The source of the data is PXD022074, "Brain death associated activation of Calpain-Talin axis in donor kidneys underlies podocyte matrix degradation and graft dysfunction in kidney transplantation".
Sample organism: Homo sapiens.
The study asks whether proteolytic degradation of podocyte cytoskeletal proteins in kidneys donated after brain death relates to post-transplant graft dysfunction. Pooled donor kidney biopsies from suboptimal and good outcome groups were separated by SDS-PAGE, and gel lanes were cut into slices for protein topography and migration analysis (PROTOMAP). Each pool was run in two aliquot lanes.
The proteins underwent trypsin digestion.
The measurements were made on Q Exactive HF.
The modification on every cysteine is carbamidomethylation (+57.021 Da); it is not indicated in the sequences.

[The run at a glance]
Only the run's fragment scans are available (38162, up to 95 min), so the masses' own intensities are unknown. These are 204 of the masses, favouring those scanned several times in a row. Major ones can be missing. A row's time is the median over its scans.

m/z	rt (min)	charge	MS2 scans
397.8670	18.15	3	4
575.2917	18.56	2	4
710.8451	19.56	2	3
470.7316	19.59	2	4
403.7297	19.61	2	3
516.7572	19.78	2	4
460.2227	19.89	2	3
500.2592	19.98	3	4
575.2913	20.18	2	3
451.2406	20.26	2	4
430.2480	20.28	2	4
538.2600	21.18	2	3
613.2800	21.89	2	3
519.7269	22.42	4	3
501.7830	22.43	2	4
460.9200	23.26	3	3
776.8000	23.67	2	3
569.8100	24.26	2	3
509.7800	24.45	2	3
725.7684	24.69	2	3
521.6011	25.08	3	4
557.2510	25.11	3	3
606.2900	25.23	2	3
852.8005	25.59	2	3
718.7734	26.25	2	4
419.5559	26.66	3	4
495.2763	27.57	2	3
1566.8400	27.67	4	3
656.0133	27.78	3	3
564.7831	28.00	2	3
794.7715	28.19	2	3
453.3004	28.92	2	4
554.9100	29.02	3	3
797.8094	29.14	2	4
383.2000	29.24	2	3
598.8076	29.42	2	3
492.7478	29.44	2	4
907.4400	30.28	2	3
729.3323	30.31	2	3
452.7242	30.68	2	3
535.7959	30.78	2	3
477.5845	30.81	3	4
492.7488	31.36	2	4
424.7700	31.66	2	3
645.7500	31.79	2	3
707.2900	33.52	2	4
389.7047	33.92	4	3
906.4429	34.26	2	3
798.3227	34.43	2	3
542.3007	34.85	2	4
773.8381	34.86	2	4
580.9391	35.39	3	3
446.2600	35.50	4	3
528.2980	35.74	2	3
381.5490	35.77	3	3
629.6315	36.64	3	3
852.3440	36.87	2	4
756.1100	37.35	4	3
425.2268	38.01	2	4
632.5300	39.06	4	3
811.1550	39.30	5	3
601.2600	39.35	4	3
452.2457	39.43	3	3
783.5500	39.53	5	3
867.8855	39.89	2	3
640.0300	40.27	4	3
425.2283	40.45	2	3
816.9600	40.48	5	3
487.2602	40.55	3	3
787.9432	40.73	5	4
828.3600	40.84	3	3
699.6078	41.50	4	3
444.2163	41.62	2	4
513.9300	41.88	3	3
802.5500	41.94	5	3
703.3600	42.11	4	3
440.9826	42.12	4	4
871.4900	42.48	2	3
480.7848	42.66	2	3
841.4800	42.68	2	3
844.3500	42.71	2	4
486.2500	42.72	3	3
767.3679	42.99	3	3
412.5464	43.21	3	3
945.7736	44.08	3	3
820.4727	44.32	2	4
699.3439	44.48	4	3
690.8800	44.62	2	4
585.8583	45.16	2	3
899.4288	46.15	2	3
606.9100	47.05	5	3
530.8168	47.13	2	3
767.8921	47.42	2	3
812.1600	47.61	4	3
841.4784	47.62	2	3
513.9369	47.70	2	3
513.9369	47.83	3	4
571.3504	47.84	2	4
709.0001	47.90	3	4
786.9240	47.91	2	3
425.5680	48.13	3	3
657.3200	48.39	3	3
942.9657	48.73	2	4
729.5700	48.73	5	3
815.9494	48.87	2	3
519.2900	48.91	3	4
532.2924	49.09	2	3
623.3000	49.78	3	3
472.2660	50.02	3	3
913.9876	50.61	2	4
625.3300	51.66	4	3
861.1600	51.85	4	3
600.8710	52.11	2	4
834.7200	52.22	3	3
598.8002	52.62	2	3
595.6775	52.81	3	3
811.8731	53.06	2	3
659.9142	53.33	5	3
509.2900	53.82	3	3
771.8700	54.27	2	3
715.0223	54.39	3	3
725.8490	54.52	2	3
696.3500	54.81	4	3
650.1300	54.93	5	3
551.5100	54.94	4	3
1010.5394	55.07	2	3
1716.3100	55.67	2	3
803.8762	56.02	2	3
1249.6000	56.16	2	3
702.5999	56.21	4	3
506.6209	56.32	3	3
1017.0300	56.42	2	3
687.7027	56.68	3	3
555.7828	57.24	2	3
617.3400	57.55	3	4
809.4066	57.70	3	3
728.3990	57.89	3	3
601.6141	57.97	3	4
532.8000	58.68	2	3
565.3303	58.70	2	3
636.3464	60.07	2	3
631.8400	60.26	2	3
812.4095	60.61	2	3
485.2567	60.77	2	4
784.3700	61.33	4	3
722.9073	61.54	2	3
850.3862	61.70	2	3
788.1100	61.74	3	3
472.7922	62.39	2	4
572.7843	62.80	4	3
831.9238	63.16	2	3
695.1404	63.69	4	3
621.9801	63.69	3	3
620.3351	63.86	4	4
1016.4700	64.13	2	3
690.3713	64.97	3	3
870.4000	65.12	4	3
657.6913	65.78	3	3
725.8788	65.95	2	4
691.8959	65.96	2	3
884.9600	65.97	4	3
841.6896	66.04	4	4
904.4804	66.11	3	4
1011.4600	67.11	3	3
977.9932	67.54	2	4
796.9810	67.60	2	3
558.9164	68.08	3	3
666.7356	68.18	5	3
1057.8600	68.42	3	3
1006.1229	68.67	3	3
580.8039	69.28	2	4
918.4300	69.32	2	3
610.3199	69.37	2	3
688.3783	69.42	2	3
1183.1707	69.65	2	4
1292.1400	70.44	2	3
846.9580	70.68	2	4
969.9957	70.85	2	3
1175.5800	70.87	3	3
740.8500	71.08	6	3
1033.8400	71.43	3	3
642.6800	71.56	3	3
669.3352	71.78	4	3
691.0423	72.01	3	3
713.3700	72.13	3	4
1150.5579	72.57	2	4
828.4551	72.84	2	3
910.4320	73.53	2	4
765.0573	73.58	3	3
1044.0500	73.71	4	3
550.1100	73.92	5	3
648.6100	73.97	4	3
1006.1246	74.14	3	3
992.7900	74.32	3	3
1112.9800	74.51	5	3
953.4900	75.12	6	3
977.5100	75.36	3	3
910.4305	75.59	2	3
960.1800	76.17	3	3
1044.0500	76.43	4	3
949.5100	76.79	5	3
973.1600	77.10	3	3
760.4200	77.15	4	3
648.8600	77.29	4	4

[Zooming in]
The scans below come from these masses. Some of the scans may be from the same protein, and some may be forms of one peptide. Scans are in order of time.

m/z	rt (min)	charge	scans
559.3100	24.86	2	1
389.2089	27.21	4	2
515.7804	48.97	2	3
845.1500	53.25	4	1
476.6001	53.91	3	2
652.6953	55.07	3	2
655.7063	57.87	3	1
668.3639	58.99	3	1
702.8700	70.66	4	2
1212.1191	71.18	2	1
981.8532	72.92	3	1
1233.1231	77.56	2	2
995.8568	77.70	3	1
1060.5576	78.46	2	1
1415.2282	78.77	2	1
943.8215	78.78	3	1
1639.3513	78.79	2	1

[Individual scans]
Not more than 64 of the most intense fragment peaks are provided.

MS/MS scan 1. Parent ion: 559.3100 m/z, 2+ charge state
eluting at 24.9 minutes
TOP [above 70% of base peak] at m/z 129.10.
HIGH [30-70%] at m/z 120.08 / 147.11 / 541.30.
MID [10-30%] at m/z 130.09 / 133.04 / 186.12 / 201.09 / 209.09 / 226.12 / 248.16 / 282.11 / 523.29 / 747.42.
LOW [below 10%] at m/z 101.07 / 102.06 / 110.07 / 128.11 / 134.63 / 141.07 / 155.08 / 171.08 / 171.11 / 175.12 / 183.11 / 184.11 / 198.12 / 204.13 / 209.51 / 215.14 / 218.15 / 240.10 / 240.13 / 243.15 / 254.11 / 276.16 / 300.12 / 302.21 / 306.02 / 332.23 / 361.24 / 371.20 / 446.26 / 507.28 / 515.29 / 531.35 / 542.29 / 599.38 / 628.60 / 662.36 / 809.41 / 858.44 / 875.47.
Annotation:
| m/z | ion |
|---|---|
| 101.07 | imm Q |
| 129.10 | y1-H2O |
| 130.09 | y1-NH3 |
| 147.11 | y1 |
| 226.12 | b2-NH3 |
| 243.15 | b2 |
| 248.16 | y2 |
| 361.24 | y3 |
| 371.20 | b3 |
| 531.35 | y5 |
| 747.42 | y7 |
| 875.47 | y8 |
Sequence: NKQTDGILTK (70%); else anything else (30%)
Source protein: Phosphatidylinositol-3,5-bisphosphate 3-phosphatase MTMR6 (MTMR6, Q9Y217), if the peptide is right

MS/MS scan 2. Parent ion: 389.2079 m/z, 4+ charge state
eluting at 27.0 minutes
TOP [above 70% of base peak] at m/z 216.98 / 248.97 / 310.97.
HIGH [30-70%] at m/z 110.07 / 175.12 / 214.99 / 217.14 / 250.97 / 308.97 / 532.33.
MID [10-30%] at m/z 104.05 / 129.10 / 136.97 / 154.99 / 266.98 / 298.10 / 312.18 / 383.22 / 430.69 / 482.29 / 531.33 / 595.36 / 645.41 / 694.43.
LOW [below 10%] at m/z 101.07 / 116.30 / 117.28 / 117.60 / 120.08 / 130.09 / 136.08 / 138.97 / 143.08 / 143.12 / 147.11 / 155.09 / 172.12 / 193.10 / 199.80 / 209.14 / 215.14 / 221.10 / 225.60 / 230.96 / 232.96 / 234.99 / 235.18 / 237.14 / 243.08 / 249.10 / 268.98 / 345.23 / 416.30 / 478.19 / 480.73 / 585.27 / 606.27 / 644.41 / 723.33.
Annotation:
| m/z | ion |
|---|---|
| 101.07 | imm Q |
| 110.07 | imm H |
| 175.12 | y1 |
| 298.10 | b2 |
| 312.18 | y2 |
| 383.22 | y3 |
| 430.69 | b7 2+ |
| 478.19 | b4-H2O |
| 482.29 | y4 |
| 595.36 | y5 |
| 694.43 | y6 |
| 723.33 | b6 |
Sequence: HCPTVQHVLVAHR (99%)
Source protein: Acetyl-coenzyme A synthetase 2-like, mitochondrial (ACSS1, Q9NUB1)

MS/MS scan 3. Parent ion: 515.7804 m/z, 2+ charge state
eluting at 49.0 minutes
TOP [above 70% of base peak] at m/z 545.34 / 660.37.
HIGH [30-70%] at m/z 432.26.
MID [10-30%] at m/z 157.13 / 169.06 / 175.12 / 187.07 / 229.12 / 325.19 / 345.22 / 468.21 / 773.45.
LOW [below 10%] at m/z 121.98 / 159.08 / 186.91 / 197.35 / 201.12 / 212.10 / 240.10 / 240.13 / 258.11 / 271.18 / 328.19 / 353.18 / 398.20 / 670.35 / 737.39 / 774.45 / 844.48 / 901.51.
Annotation:
| m/z | ion |
|---|---|
| 159.08 | a2 |
| 169.06 | b2-H2O |
| 175.12 | y1 |
| 187.07 | b2 |
| 201.12 | LS internal |
| 229.12 | LD internal |
| 240.10 | b3-H2O |
| 258.11 | b3 |
| 271.18 | y2-NH3 |
| 328.19 | y3-NH3 |
| 345.22 | y3 |
| 353.18 | b4-H2O |
| 432.26 | y4 |
| 468.21 | b5-H2O |
| 545.34 | y5 |
| 660.37 | y6 |
| 773.45 | y7 |
| 844.48 | y8 |
| 901.51 | y9 |
Sequence: EGALDLSGLR (99%)
Source protein: Phosphoenolpyruvate carboxykinase [GTP], mitochondrial (PCK2, Q16822)

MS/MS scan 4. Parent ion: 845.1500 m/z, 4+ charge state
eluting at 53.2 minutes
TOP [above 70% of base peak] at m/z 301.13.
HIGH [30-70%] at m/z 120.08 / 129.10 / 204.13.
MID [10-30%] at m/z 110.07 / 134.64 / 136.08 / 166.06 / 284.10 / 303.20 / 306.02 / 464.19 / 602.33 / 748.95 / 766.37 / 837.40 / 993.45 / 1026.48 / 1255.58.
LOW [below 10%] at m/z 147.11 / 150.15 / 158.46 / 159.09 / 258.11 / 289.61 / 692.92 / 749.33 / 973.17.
Annotation:
| m/z | ion |
|---|---|
| 110.07 | imm H |
| 120.08 | imm F |
| 129.10 | y1-H2O |
| 136.08 | imm Y |
| 147.11 | y1 |
| 204.13 | y2 |
| 301.13 | b2 |
| 303.20 | y3 |
| 464.19 | b3 |
| 766.37 | y20 3+ |
Sequence: YHYVGTFPDGQKFDSSYDRDSTFNVFVGK selected as M+1 (30%); else YHYVGTFPDGQKFDSSYDRDSTFN[+0.9840]VFVGK (25%); else YHYVGTFPDGQ[+0.9840]KFDSSYDRDSTFNVFVGK (5%); else anything else (40%)
The 1 Da shift has two readings: isotope or deamidation.
Source protein: Peptidyl-prolyl cis-trans isomerase FKBP9 (FKBP9, O95302), if the peptide is right

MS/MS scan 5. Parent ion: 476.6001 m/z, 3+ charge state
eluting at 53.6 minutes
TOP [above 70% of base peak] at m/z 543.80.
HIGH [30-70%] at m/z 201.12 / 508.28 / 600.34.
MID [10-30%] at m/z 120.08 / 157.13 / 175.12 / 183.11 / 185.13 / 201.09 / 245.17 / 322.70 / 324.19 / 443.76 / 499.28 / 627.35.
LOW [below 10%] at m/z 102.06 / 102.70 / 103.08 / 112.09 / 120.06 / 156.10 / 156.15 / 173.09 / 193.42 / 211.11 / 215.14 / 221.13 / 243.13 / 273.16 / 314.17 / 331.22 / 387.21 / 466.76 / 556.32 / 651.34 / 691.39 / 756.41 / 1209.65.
Annotation:
| m/z | ion |
|---|---|
| 102.06 | a1 |
| 112.09 | imm R-NH3 |
| 157.13 | LA-CO internal |
| 173.09 | AE-CO internal |
| 175.12 | y1 |
| 185.13 | LA internal |
| 201.09 | AE internal |
| 201.12 | a2 |
| 211.11 | b2-H2O |
| 215.14 | EL-CO internal |
| 243.13 | EL internal |
| 314.17 | LAE internal |
| 322.70 | y5 2+ |
| 324.19 | b3-H2O |
| 331.22 | y2 |
| 387.21 | y6 2+ |
| 443.76 | y7 2+ |
| 499.28 | y8-H2O 2+ |
| 508.28 | y8 2+ |
| 543.80 | y9 2+ |
| 556.32 | y4-NH3 |
| 600.34 | y10 2+ |
| 756.41 | y6-NH3 |
Sequence: EVLAELEALERR (99%)
Source protein: Phosphoenolpyruvate carboxykinase [GTP], mitochondrial (PCK2, Q16822)

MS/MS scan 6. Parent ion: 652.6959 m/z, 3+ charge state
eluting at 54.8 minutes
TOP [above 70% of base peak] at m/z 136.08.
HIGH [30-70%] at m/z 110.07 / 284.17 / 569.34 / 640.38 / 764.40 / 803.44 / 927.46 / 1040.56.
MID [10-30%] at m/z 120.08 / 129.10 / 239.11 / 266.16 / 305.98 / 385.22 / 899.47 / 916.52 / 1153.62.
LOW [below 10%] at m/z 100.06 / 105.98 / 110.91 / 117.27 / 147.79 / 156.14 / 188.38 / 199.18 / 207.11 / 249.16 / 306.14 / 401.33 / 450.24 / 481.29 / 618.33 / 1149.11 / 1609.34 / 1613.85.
Annotation:
| m/z | ion |
|---|---|
| 110.07 | imm H |
| 129.10 | y1-H2O |
| 136.08 | imm Y |
| 239.11 | HT internal |
| 266.16 | y2-H2O |
| 284.17 | y2 |
| 306.14 | YAA internal |
| 385.22 | y3 |
| 450.24 | y8-NH3 2+ |
| 569.34 | y5 |
| 618.33 | b6-H2O |
| 640.38 | y6 |
| 764.40 | b8 |
| 803.44 | y7 |
| 899.47 | a9 |
| 916.52 | y8 |
| 927.46 | b9 |
| 1040.56 | b10 |
| 1153.62 | b11 |
Sequence: GIVHTQAGYLLYAALTHK (90%)
Source protein: Acetyl-coenzyme A synthetase 2-like, mitochondrial (ACSS1, Q9NUB1)

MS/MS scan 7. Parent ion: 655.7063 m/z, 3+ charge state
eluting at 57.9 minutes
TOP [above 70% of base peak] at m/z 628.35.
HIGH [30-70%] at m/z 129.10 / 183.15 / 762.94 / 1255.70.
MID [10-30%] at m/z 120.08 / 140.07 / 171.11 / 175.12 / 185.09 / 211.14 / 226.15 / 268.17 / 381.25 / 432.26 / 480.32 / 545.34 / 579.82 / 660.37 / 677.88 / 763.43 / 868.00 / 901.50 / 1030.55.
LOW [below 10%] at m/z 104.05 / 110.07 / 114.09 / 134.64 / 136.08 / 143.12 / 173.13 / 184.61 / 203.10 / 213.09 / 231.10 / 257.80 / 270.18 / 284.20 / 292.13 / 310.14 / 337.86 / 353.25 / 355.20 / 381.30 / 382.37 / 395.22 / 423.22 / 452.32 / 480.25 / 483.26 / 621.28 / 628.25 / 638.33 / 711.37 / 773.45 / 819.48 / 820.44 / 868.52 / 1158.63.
Against scan 3, the neutral mass is about 934.55 Da heavier. Shared peaks include that scan's y1, y4, y5, y6, y7 and y9.
Annotation:
| m/z | ion |
|---|---|
| 143.12 | IG-CO internal |
| 171.11 | IG internal |
| 175.12 | y1 |
| 183.15 | PI-CO internal |
| 203.10 | a2 |
| 211.14 | PI internal |
| 213.09 | b2-H2O |
| 226.15 | PK internal |
| 231.10 | b2 |
| 268.17 | PIG internal |
| 270.18 | GLV internal |
| 284.20 | IGL internal |
| 310.14 | b3-H2O |
| 355.20 | PKE internal |
| 381.25 | PIGL internal |
| 423.22 | b4-H2O |
| 432.26 | y4 |
| 480.25 | b5-H2O |
| 480.32 | PIGLV internal |
| 545.34 | y5 |
| 579.82 | y11 2+ |
| 628.35 | y12 2+ |
| 660.37 | y6 |
| 677.88 | y13 2+ |
| 762.94 | y15 2+ |
| 773.45 | y7 |
| 819.48 | y16 2+ |
| 868.00 | y17 2+ |
| 901.50 | y9 |
| 1030.55 | y10 |
| 1158.63 | y11 |
| 1255.70 | y12 |
Sequence: ETPIGLVPKEGALDLSGLR (99%)
Source protein: Phosphoenolpyruvate carboxykinase [GTP], mitochondrial (PCK2, Q16822)

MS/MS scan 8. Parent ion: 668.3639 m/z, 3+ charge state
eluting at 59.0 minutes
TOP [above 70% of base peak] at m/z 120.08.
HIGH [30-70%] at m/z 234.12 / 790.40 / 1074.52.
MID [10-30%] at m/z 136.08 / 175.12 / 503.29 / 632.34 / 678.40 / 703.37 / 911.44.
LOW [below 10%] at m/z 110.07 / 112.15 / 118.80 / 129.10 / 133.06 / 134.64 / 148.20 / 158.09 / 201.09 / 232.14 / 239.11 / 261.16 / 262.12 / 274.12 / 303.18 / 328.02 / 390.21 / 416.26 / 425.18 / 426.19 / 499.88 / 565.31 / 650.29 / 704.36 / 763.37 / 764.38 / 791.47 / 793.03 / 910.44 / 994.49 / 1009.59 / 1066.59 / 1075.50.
Annotation:
| m/z | ion |
|---|---|
| 110.07 | imm H |
| 120.08 | imm F |
| 158.09 | y1-NH3 |
| 175.12 | y1 |
| 232.14 | y2 |
| 239.11 | HT internal |
| 261.16 | IF internal |
| 303.18 | y3 |
| 416.26 | y4 |
| 503.29 | y5 |
| 632.34 | y6 |
| 678.40 | b7 |
| 703.37 | y7 |
| 704.36 | y14-NH3 2+ |
| 790.40 | y8 |
| 791.47 | b8 |
| 994.49 | y10 |
| 1009.59 | b10 |
| 1066.59 | b11 |
Sequence: IGAVHTVIFAGFSAESLAGR (99%)
Source protein: Acetyl-coenzyme A synthetase 2-like, mitochondrial (ACSS1, Q9NUB1)
Another precursor seems to contribute: NFYFLEMNTR/2 at m/z 667.81, with b2 262.12, y3 390.21, b3 425.18, y5 650.29, y6 763.37, y7 910.44

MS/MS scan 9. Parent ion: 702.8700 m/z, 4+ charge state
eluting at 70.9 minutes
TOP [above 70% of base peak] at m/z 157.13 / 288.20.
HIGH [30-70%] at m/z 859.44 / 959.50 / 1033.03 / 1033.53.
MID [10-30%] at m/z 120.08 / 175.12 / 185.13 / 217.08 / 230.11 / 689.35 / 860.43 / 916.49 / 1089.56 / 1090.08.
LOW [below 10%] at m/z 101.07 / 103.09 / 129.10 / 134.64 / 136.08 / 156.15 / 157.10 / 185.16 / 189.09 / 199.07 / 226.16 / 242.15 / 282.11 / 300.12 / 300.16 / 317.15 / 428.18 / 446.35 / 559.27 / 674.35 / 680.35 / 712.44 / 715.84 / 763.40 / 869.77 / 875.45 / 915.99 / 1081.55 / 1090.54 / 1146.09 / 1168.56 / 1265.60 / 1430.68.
Annotation:
| m/z | ion |
|---|---|
| 101.07 | imm Q |
| 120.08 | imm F |
| 157.13 | a2 |
| 175.12 | y1 |
| 185.13 | b2 |
| 189.09 | DT-CO internal |
| 199.07 | DT-H2O internal |
| 217.08 | DT internal |
| 226.16 | PK internal |
| 230.11 | TQ internal |
| 242.15 | QL internal |
| 288.20 | y2 |
| 300.16 | b3 |
| 680.35 | y10-H2O 2+ |
| 689.35 | y10 2+ |
| 859.44 | y13 2+ |
| 915.99 | y14 2+ |
| 916.49 | y14 2+ isotope |
| 959.50 | y15 2+ |
| 1033.03 | y16 2+ |
| 1033.53 | y16 2+ isotope |
| 1089.56 | y17 2+ |
Sequence: AIDTTQLFSLPKDFWEQEVRDIR selected as M+1 (90%)
Source protein: Phosphoenolpyruvate carboxykinase [GTP], mitochondrial (PCK2, Q16822)

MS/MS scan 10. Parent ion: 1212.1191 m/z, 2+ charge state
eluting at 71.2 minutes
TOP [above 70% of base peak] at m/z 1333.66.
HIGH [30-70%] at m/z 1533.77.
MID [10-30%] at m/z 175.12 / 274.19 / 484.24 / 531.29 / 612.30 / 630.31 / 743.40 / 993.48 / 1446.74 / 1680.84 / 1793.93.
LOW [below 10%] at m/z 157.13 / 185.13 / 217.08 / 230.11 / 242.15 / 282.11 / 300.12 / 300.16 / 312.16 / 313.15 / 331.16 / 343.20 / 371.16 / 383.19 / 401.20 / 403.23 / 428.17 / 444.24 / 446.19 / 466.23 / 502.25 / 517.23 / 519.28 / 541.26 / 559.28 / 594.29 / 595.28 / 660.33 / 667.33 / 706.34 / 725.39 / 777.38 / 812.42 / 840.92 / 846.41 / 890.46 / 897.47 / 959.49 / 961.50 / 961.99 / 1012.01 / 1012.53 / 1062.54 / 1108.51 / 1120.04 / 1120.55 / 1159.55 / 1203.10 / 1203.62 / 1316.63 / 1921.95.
Annotation:
| m/z | ion |
|---|---|
| 157.13 | a2 |
| 175.12 | y1 |
| 185.13 | b2 |
| 217.08 | DT internal |
| 230.11 | TQ internal |
| 242.15 | QL internal |
| 274.19 | y2 |
| 300.16 | b3 |
| 313.15 | TTQ-H2O internal |
| 331.16 | TTQ internal |
| 343.20 | TQL internal |
| 383.19 | b4-H2O |
| 401.20 | b4 |
| 403.23 | y3 |
| 444.24 | TTQL internal |
| 446.19 | DTTQ internal |
| 484.24 | b5-H2O |
| 502.25 | b5 |
| 531.29 | y4 |
| 612.30 | b6-H2O |
| 630.31 | b6 |
| 660.33 | y5 |
| 667.33 | y10 2+ |
| 725.39 | b7-H2O |
| 743.40 | b7 |
| 840.92 | y13 2+ |
| 846.41 | y6 |
| 890.46 | b8 |
| 897.47 | y14 2+ |
| 959.49 | b9-H2O |
| 961.50 | y15 2+ |
| 993.48 | y7 |
| 1012.01 | y16 2+ |
| 1062.54 | y17 2+ |
| 1108.51 | y8 |
| 1203.10 | precursor-H2O 2+ |
| 1316.63 | y10-NH3 |
| 1333.66 | y10 |
| 1446.74 | y11 |
| 1533.77 | y12 |
| 1680.84 | y13 |
| 1793.93 | y14 |
Sequence: AIDTTQLFSLPKDFWEQEVR (99%)
Source protein: Phosphoenolpyruvate carboxykinase [GTP], mitochondrial (PCK2, Q16822)

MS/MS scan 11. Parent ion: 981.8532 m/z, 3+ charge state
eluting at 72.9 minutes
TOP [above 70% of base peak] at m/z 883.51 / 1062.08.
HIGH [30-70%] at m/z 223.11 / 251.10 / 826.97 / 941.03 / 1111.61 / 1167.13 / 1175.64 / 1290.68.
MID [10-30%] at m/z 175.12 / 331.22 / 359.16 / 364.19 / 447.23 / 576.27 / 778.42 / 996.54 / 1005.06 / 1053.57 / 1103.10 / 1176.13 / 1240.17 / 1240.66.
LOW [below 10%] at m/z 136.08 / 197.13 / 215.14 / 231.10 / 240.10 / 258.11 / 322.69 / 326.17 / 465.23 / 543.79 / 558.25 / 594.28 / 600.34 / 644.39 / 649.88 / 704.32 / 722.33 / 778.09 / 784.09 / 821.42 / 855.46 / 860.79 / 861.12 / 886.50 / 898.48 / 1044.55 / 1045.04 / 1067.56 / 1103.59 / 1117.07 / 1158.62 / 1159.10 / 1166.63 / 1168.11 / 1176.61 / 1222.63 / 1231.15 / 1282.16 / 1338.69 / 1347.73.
Against scan 5, the neutral mass is about 1515.76 Da heavier. The peaks in common include that scan's y1, y2, y5 2+, y9 2+ and y10 2+.
Annotation:
| m/z | ion |
|---|---|
| 136.08 | imm Y |
| 175.12 | y1 |
| 197.13 | LT-H2O internal |
| 215.14 | LT internal |
| 223.11 | a2 |
| 231.10 | TE internal |
| 240.10 | EQ-H2O internal |
| 251.10 | b2 |
| 258.11 | EQ internal |
| 322.69 | y5 2+ |
| 326.17 | DLP internal |
| 331.22 | y2 |
| 359.16 | TEQ internal |
| 364.19 | b3 |
| 447.23 | b4-H2O |
| 465.23 | b4 |
| 543.79 | y9 2+ |
| 576.27 | b5-H2O |
| 594.28 | b5 |
| 600.34 | y10 2+ |
| 644.39 | y5 |
| 649.88 | y11 2+ |
| 704.32 | b6-H2O |
| 722.33 | b6 |
| 821.42 | b7 |
| 826.97 | y14 2+ |
| 860.79 | y22 3+ |
| 883.51 | y15 2+ |
| 886.50 | y7 |
| 898.48 | y23 3+ |
| 941.03 | y16 2+ |
| 996.54 | y17-NH3 2+ |
| 1005.06 | y17 2+ |
| 1053.57 | y18-NH3 2+ |
| 1062.08 | y18 2+ |
| 1103.10 | y19-NH3 2+ |
| 1111.61 | y19 2+ |
| 1166.63 | y20-H2O 2+ |
| 1167.13 | y20-NH3 2+ |
| 1175.64 | y20 2+ |
| 1231.15 | y21-H2O 2+ |
| 1240.17 | y21 2+ |
| 1282.16 | y22-NH3 2+ |
| 1290.68 | y22 2+ |
| 1338.69 | y23-NH3 2+ |
Sequence: SYLTEQVNQDLPKEVLAELEALERR (99%)
Source protein: Phosphoenolpyruvate carboxykinase [GTP], mitochondrial (PCK2, Q16822)

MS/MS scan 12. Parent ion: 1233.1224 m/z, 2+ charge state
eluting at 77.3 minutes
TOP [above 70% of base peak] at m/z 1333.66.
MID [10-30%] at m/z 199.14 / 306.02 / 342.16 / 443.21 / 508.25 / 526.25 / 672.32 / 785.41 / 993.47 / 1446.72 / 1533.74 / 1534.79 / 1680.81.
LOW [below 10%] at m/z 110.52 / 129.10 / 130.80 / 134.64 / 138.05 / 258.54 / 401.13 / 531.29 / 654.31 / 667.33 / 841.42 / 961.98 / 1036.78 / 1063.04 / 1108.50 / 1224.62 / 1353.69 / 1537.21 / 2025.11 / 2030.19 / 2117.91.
Annotation:
| m/z | ion |
|---|---|
| 199.14 | a2 |
| 342.16 | b3 |
| 443.21 | b4 |
| 526.25 | b5-H2O |
| 531.29 | y4 |
| 654.31 | b6-H2O |
| 667.33 | y10 2+ |
| 672.32 | b6 |
| 785.41 | b7 |
| 993.47 | y7 |
| 1108.50 | y8 |
| 1224.62 | precursor-NH3 2+ |
| 1333.66 | y10 |
| 1446.72 | y11 |
| 1680.81 | y13 |
Sequence: [+42.0106]-AIDTTQLFSLPKDFWEQEVR (40%); else anything else (60%)
Source protein: Phosphoenolpyruvate carboxykinase [GTP], mitochondrial (PCK2, Q16822), if the peptide is right

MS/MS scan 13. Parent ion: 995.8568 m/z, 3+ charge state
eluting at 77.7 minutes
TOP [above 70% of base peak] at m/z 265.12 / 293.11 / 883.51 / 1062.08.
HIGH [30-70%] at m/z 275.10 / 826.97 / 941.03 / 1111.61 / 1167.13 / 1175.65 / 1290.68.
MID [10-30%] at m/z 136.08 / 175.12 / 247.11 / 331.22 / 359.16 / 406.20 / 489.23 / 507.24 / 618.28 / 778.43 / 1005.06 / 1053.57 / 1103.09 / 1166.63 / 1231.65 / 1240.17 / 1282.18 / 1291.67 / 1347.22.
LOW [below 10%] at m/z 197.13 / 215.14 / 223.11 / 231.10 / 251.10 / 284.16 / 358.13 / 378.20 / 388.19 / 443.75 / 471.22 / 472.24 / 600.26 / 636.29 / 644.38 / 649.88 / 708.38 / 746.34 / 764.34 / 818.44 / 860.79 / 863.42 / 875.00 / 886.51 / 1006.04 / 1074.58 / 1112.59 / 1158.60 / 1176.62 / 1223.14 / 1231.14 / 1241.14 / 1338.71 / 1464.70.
Against scan 11, the neutral mass is about 42.01 Da heavier. Recurring here: scan 11's y16 2+, y17 2+, y18 2+, y19 2+, y20 2+, y21 2+, y22 2+ and y22 3+. Moved by the same mass: scan 11's b2 to 293.11, b3 to 406.20, b4 to 507.24, b5 to 636.29, b6 to 764.34.
Annotation:
| m/z | ion |
|---|---|
| 136.08 | imm Y |
| 175.12 | y1 |
| 197.13 | LT-H2O internal |
| 215.14 | LT internal |
| 231.10 | TE internal |
| 265.12 | a2 |
| 275.10 | b2-H2O |
| 293.11 | b2 |
| 331.22 | y2 |
| 358.13 | NQD internal |
| 359.16 | TEQ internal |
| 378.20 | a3 |
| 388.19 | b3-H2O |
| 406.20 | b3 |
| 443.75 | y7 2+ |
| 471.22 | EQVN internal |
| 472.24 | LTEQ internal |
| 489.23 | b4-H2O |
| 507.24 | b4 |
| 618.28 | b5-H2O |
| 636.29 | b5 |
| 644.38 | y5 |
| 649.88 | y11 2+ |
| 746.34 | b6-H2O |
| 764.34 | b6 |
| 818.44 | y14-NH3 2+ |
| 826.97 | y14 2+ |
| 860.79 | y22 3+ |
| 863.42 | b7 |
| 875.00 | y15-NH3 2+ |
| 883.51 | y15 2+ |
| 886.51 | y7 |
| 941.03 | y16 2+ |
| 1005.06 | y17 2+ |
| 1053.57 | y18-NH3 2+ |
| 1062.08 | y18 2+ |
| 1103.09 | y19-NH3 2+ |
| 1111.61 | y19 2+ |
| 1166.63 | y20-H2O 2+ |
| 1167.13 | y20-NH3 2+ |
| 1175.65 | y20 2+ |
| 1231.14 | y21-H2O 2+ |
| 1231.65 | y21-NH3 2+ |
| 1240.17 | y21 2+ |
| 1282.18 | y22-NH3 2+ |
| 1290.68 | y22 2+ |
| 1338.71 | y23-NH3 2+ |
| 1347.22 | y23 2+ |
Sequence: [+42.0106]-SYLTEQVNQDLPKEVLAELEALERR (90%)
Source protein: Phosphoenolpyruvate carboxykinase [GTP], mitochondrial (PCK2, Q16822)

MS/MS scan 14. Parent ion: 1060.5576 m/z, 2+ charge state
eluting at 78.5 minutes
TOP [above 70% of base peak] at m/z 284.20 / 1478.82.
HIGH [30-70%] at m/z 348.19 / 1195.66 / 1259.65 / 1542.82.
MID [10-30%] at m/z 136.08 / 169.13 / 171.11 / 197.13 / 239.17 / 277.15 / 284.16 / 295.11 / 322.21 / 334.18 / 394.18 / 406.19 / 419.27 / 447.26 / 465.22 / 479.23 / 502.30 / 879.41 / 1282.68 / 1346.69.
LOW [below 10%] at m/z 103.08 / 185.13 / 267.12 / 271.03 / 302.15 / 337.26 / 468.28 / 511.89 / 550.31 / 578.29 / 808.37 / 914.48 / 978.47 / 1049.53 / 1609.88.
Annotation:
| m/z | ion |
|---|---|
| 136.08 | imm Y |
| 169.13 | PV-CO internal |
| 171.11 | b2 |
| 185.13 | AI internal |
| 197.13 | PV internal |
| 267.12 | YM-CO internal |
| 277.15 | IY internal |
| 284.20 | b3 |
| 295.11 | YM internal |
| 348.19 | AIY internal |
| 406.19 | y3 |
| 419.27 | a4 |
| 447.26 | b4 |
| 479.23 | AIYM internal |
| 578.29 | b5 |
| 808.37 | y7 |
| 879.41 | y8 |
| 914.48 | y9-CH4SO |
| 978.47 | y9 |
| 1049.53 | y10 |
| 1195.66 | y12-CH4SO |
| 1259.65 | y12 |
| 1346.69 | y13 |
| 1542.82 | y15 |
Sequence: VAIYMPVSPLAVAAM[+15.9949]LACAR (99%)
Source protein: Acetyl-coenzyme A synthetase 2-like, mitochondrial (ACSS1, Q9NUB1)

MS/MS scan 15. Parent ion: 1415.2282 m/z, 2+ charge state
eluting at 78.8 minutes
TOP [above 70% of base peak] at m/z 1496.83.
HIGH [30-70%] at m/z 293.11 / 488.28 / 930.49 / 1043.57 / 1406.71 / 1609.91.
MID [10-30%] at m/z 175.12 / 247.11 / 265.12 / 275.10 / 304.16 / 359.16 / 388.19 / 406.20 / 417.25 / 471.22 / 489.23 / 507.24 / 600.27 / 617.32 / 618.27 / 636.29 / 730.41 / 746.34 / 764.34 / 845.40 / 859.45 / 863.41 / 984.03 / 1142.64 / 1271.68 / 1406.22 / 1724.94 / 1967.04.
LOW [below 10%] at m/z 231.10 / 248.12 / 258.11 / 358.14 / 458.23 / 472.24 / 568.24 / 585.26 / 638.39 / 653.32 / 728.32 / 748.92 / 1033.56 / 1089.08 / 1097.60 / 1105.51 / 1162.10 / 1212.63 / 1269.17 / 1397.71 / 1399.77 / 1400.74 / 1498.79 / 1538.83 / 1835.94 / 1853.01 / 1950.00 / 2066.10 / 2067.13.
Against scan 13, the neutral mass is about 156.11 Da lighter. Shared peaks include scan 13's b2, b3, b4, b5, b6, b7 and y1. Shifted by that mass, divided by the ion's charge: that scan's y5 to 488.28 (y4 here), y7 to 730.41 (y6 here), y14 2+ to 748.92 (y13 2+ here), y18 2+ to 984.03 (y17 2+ here), y19 2+ to 1033.56 (y18 2+ here).
Annotation:
| m/z | ion |
|---|---|
| 175.12 | y1 |
| 231.10 | TE internal |
| 258.11 | EQ internal |
| 265.12 | a2 |
| 275.10 | b2-H2O |
| 293.11 | b2 |
| 304.16 | y2 |
| 358.14 | NQD internal |
| 359.16 | TEQ internal |
| 388.19 | b3-H2O |
| 406.20 | b3 |
| 417.25 | y3 |
| 458.23 | TEQV internal |
| 471.22 | EQVN internal |
| 472.24 | LTEQ internal |
| 488.28 | y4 |
| 489.23 | b4-H2O |
| 507.24 | b4 |
| 617.32 | y5 |
| 618.27 | b5-H2O |
| 636.29 | b5 |
| 638.39 | PKEVLA internal |
| 730.41 | y6 |
| 746.34 | b6-H2O |
| 748.92 | y13 2+ |
| 764.34 | b6 |
| 845.40 | b7-H2O |
| 859.45 | y7 |
| 863.41 | b7 |
| 930.49 | y8 |
| 984.03 | y17 2+ |
| 1033.56 | y18 2+ |
| 1043.57 | y9 |
| 1089.08 | y19-NH3 2+ |
| 1105.51 | b9 |
| 1142.64 | y10 |
| 1162.10 | y20 2+ |
| 1212.63 | y21 2+ |
| 1269.17 | y22 2+ |
| 1271.68 | y11 |
| 1399.77 | y12 |
| 1406.22 | precursor-H2O 2+ |
| 1406.71 | precursor-NH3 2+ |
| 1496.83 | y13 |
| 1609.91 | y14 |
| 1724.94 | y15 |
| 1853.01 | y16 |
| 1950.00 | y17-NH3 |
| 1967.04 | y17 |
| 2066.10 | y18 |
Sequence: [+42.0106]-SYLTEQVNQDLPKEVLAELEALER (90%)
Source protein: Phosphoenolpyruvate carboxykinase [GTP], mitochondrial (PCK2, Q16822)

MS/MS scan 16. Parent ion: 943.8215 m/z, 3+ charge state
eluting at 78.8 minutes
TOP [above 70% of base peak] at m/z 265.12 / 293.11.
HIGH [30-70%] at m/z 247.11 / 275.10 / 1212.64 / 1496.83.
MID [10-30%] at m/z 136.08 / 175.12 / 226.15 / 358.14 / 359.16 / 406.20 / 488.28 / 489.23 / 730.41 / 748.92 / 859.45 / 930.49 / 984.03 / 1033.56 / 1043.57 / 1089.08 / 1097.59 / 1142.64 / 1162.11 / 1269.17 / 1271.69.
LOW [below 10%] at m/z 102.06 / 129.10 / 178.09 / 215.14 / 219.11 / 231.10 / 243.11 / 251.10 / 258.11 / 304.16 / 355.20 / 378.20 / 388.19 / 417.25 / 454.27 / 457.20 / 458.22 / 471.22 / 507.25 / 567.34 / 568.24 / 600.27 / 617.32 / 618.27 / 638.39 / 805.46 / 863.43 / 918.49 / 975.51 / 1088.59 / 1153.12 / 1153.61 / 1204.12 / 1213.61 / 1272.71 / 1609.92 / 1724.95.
The same neutral mass as scan 15, in a different charge state and at about the same time. Shared peaks include that scan's y13 2+, y14, y15, y17 2+, y18 2+, y20 2+, y21 2+ and y22 2+.
Annotation:
| m/z | ion |
|---|---|
| 102.06 | a1 |
| 136.08 | imm Y |
| 175.12 | y1 |
| 215.14 | LT internal |
| 226.15 | PK internal |
| 231.10 | TE internal |
| 243.11 | NQ internal |
| 258.11 | EQ internal |
| 265.12 | a2 |
| 275.10 | b2-H2O |
| 293.11 | b2 |
| 304.16 | y2 |
| 355.20 | PKE internal |
| 358.14 | NQD internal |
| 359.16 | TEQ internal |
| 378.20 | a3 |
| 388.19 | b3-H2O |
| 406.20 | b3 |
| 417.25 | y3 |
| 454.27 | DLPK internal |
| 457.20 | VNQD internal |
| 458.22 | TEQV internal |
| 471.22 | EQVN internal |
| 488.28 | y4 |
| 489.23 | b4-H2O |
| 507.25 | b4 |
| 617.32 | y5 |
| 638.39 | PKEVLA internal |
| 730.41 | y6 |
| 748.92 | y13 2+ |
| 805.46 | y14 2+ |
| 859.45 | y7 |
| 918.49 | y16-NH3 2+ |
| 930.49 | y8 |
| 975.51 | y17-NH3 2+ |
| 984.03 | y17 2+ |
| 1033.56 | y18 2+ |
| 1043.57 | y9 |
| 1088.59 | y19-H2O 2+ |
| 1089.08 | y19-NH3 2+ |
| 1097.59 | y19 2+ |
| 1142.64 | y10 |
| 1153.12 | y20-H2O 2+ |
| 1153.61 | y20-NH3 2+ |
| 1162.11 | y20 2+ |
| 1204.12 | y21-NH3 2+ |
| 1212.64 | y21 2+ |
| 1269.17 | y22 2+ |
| 1271.69 | y11 |
| 1496.83 | y13 |
| 1609.92 | y14 |
| 1724.95 | y15 |
Sequence: [+42.0106]-SYLTEQVNQDLPKEVLAELEALER (85%); else anything else (15%)
Source protein: Phosphoenolpyruvate carboxykinase [GTP], mitochondrial (PCK2, Q16822)

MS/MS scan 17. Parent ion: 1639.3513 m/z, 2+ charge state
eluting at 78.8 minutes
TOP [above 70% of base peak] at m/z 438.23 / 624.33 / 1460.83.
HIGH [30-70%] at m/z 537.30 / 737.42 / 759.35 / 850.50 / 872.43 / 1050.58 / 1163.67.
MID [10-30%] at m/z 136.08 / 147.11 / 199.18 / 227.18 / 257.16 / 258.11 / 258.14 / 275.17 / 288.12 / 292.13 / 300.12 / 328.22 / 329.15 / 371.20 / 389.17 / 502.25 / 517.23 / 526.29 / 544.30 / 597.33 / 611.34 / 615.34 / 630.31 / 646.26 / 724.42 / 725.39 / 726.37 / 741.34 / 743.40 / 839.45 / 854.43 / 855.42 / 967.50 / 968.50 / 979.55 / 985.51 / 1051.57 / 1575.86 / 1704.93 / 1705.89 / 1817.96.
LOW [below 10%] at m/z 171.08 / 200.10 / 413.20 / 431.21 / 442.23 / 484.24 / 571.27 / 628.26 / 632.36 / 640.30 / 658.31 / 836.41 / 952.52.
Annotation:
| m/z | ion |
|---|---|
| 136.08 | imm Y |
| 147.11 | y1 |
| 199.18 | a2 |
| 200.10 | AQ internal |
| 227.18 | b2 |
| 257.16 | y2-H2O |
| 258.11 | QE internal |
| 258.14 | y2-NH3 |
| 275.17 | y2 |
| 288.12 | SEA internal |
| 292.13 | YQ internal |
| 300.12 | DPS internal |
| 328.22 | b3 |
| 329.15 | EAQ internal |
| 371.20 | QEL internal |
| 389.17 | TSEA internal |
| 413.20 | DPSI internal |
| 431.21 | ITSE internal |
| 438.23 | y3 |
| 442.23 | AQEL internal |
| 526.29 | b5-H2O |
| 537.30 | y4 |
| 544.30 | b5 |
| 597.33 | b6-H2O |
| 611.34 | PSIIAE internal |
| 615.34 | b6 |
| 624.33 | y5 |
| 726.37 | b7-NH3 |
| 737.42 | y6 |
| 743.40 | b7 |
| 850.50 | y7 |
| 854.43 | b8-H2O |
| 855.42 | b8-NH3 |
| 872.43 | b8 |
| 967.50 | b9-H2O |
| 968.50 | b9-NH3 |
| 979.55 | y8 |
| 985.51 | b9 |
| 1050.58 | y9 |
| 1163.67 | y10 |
| 1460.83 | y13 |
| 1575.86 | y14 |
Sequence: IITSEAQELGDTTTLEDPSIIAEILSVYQK (99%)
Source protein: Acetyl-coenzyme A synthetase 2-like, mitochondrial (ACSS1, Q9NUB1)

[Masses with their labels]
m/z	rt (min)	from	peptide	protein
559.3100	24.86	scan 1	NKQTDGILTK (uncertain)	MTMR6, if the peptide is right
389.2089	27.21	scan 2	HCPTVQHVLVAHR	ACSS1
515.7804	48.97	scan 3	EGALDLSGLR	PCK2
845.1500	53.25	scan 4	YHYVGTFPDGQKFDSSYDRDSTFNVFVGK selected as M+1 (only a guess)	FKBP9, if the peptide is right
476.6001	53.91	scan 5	EVLAELEALERR	PCK2
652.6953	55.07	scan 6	GIVHTQAGYLLYAALTHK	ACSS1
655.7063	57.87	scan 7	ETPIGLVPKEGALDLSGLR	PCK2
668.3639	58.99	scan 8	IGAVHTVIFAGFSAESLAGR	ACSS1
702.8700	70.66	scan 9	AIDTTQLFSLPKDFWEQEVRDIR selected as M+1	PCK2
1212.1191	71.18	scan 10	AIDTTQLFSLPKDFWEQEVR	PCK2
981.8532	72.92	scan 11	SYLTEQVNQDLPKEVLAELEALERR	PCK2
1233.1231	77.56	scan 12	[+42.0106]-AIDTTQLFSLPKDFWEQEVR (only a guess)	PCK2, if the peptide is right
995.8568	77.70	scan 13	[+42.0106]-SYLTEQVNQDLPKEVLAELEALERR	PCK2
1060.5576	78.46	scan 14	VAIYMPVSPLAVAAM[+15.9949]LACAR	ACSS1
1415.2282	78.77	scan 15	[+42.0106]-SYLTEQVNQDLPKEVLAELEALER	PCK2
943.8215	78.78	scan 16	[+42.0106]-SYLTEQVNQDLPKEVLAELEALER	PCK2
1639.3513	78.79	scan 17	IITSEAQELGDTTTLEDPSIIAEILSVYQK	ACSS1

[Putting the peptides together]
- Scans 2, 6, 8, 14 and 17: 5 peptides of Acetyl-coenzyme A synthetase 2-like, mitochondrial (ACSS1, Q9NUB1). These scans cover residues 168-207, 241-253, 303-320 and 651-680 of its 689 residues.
- Scans 3, 5, 7, 9, 10, 11, 13, 15 and 16: 7 peptides of Phosphoenolpyruvate carboxykinase [GTP], mitochondrial (PCK2, Q16822). These scans cover residues 570-636 of its 640 residues. Scan 12 may belong here too.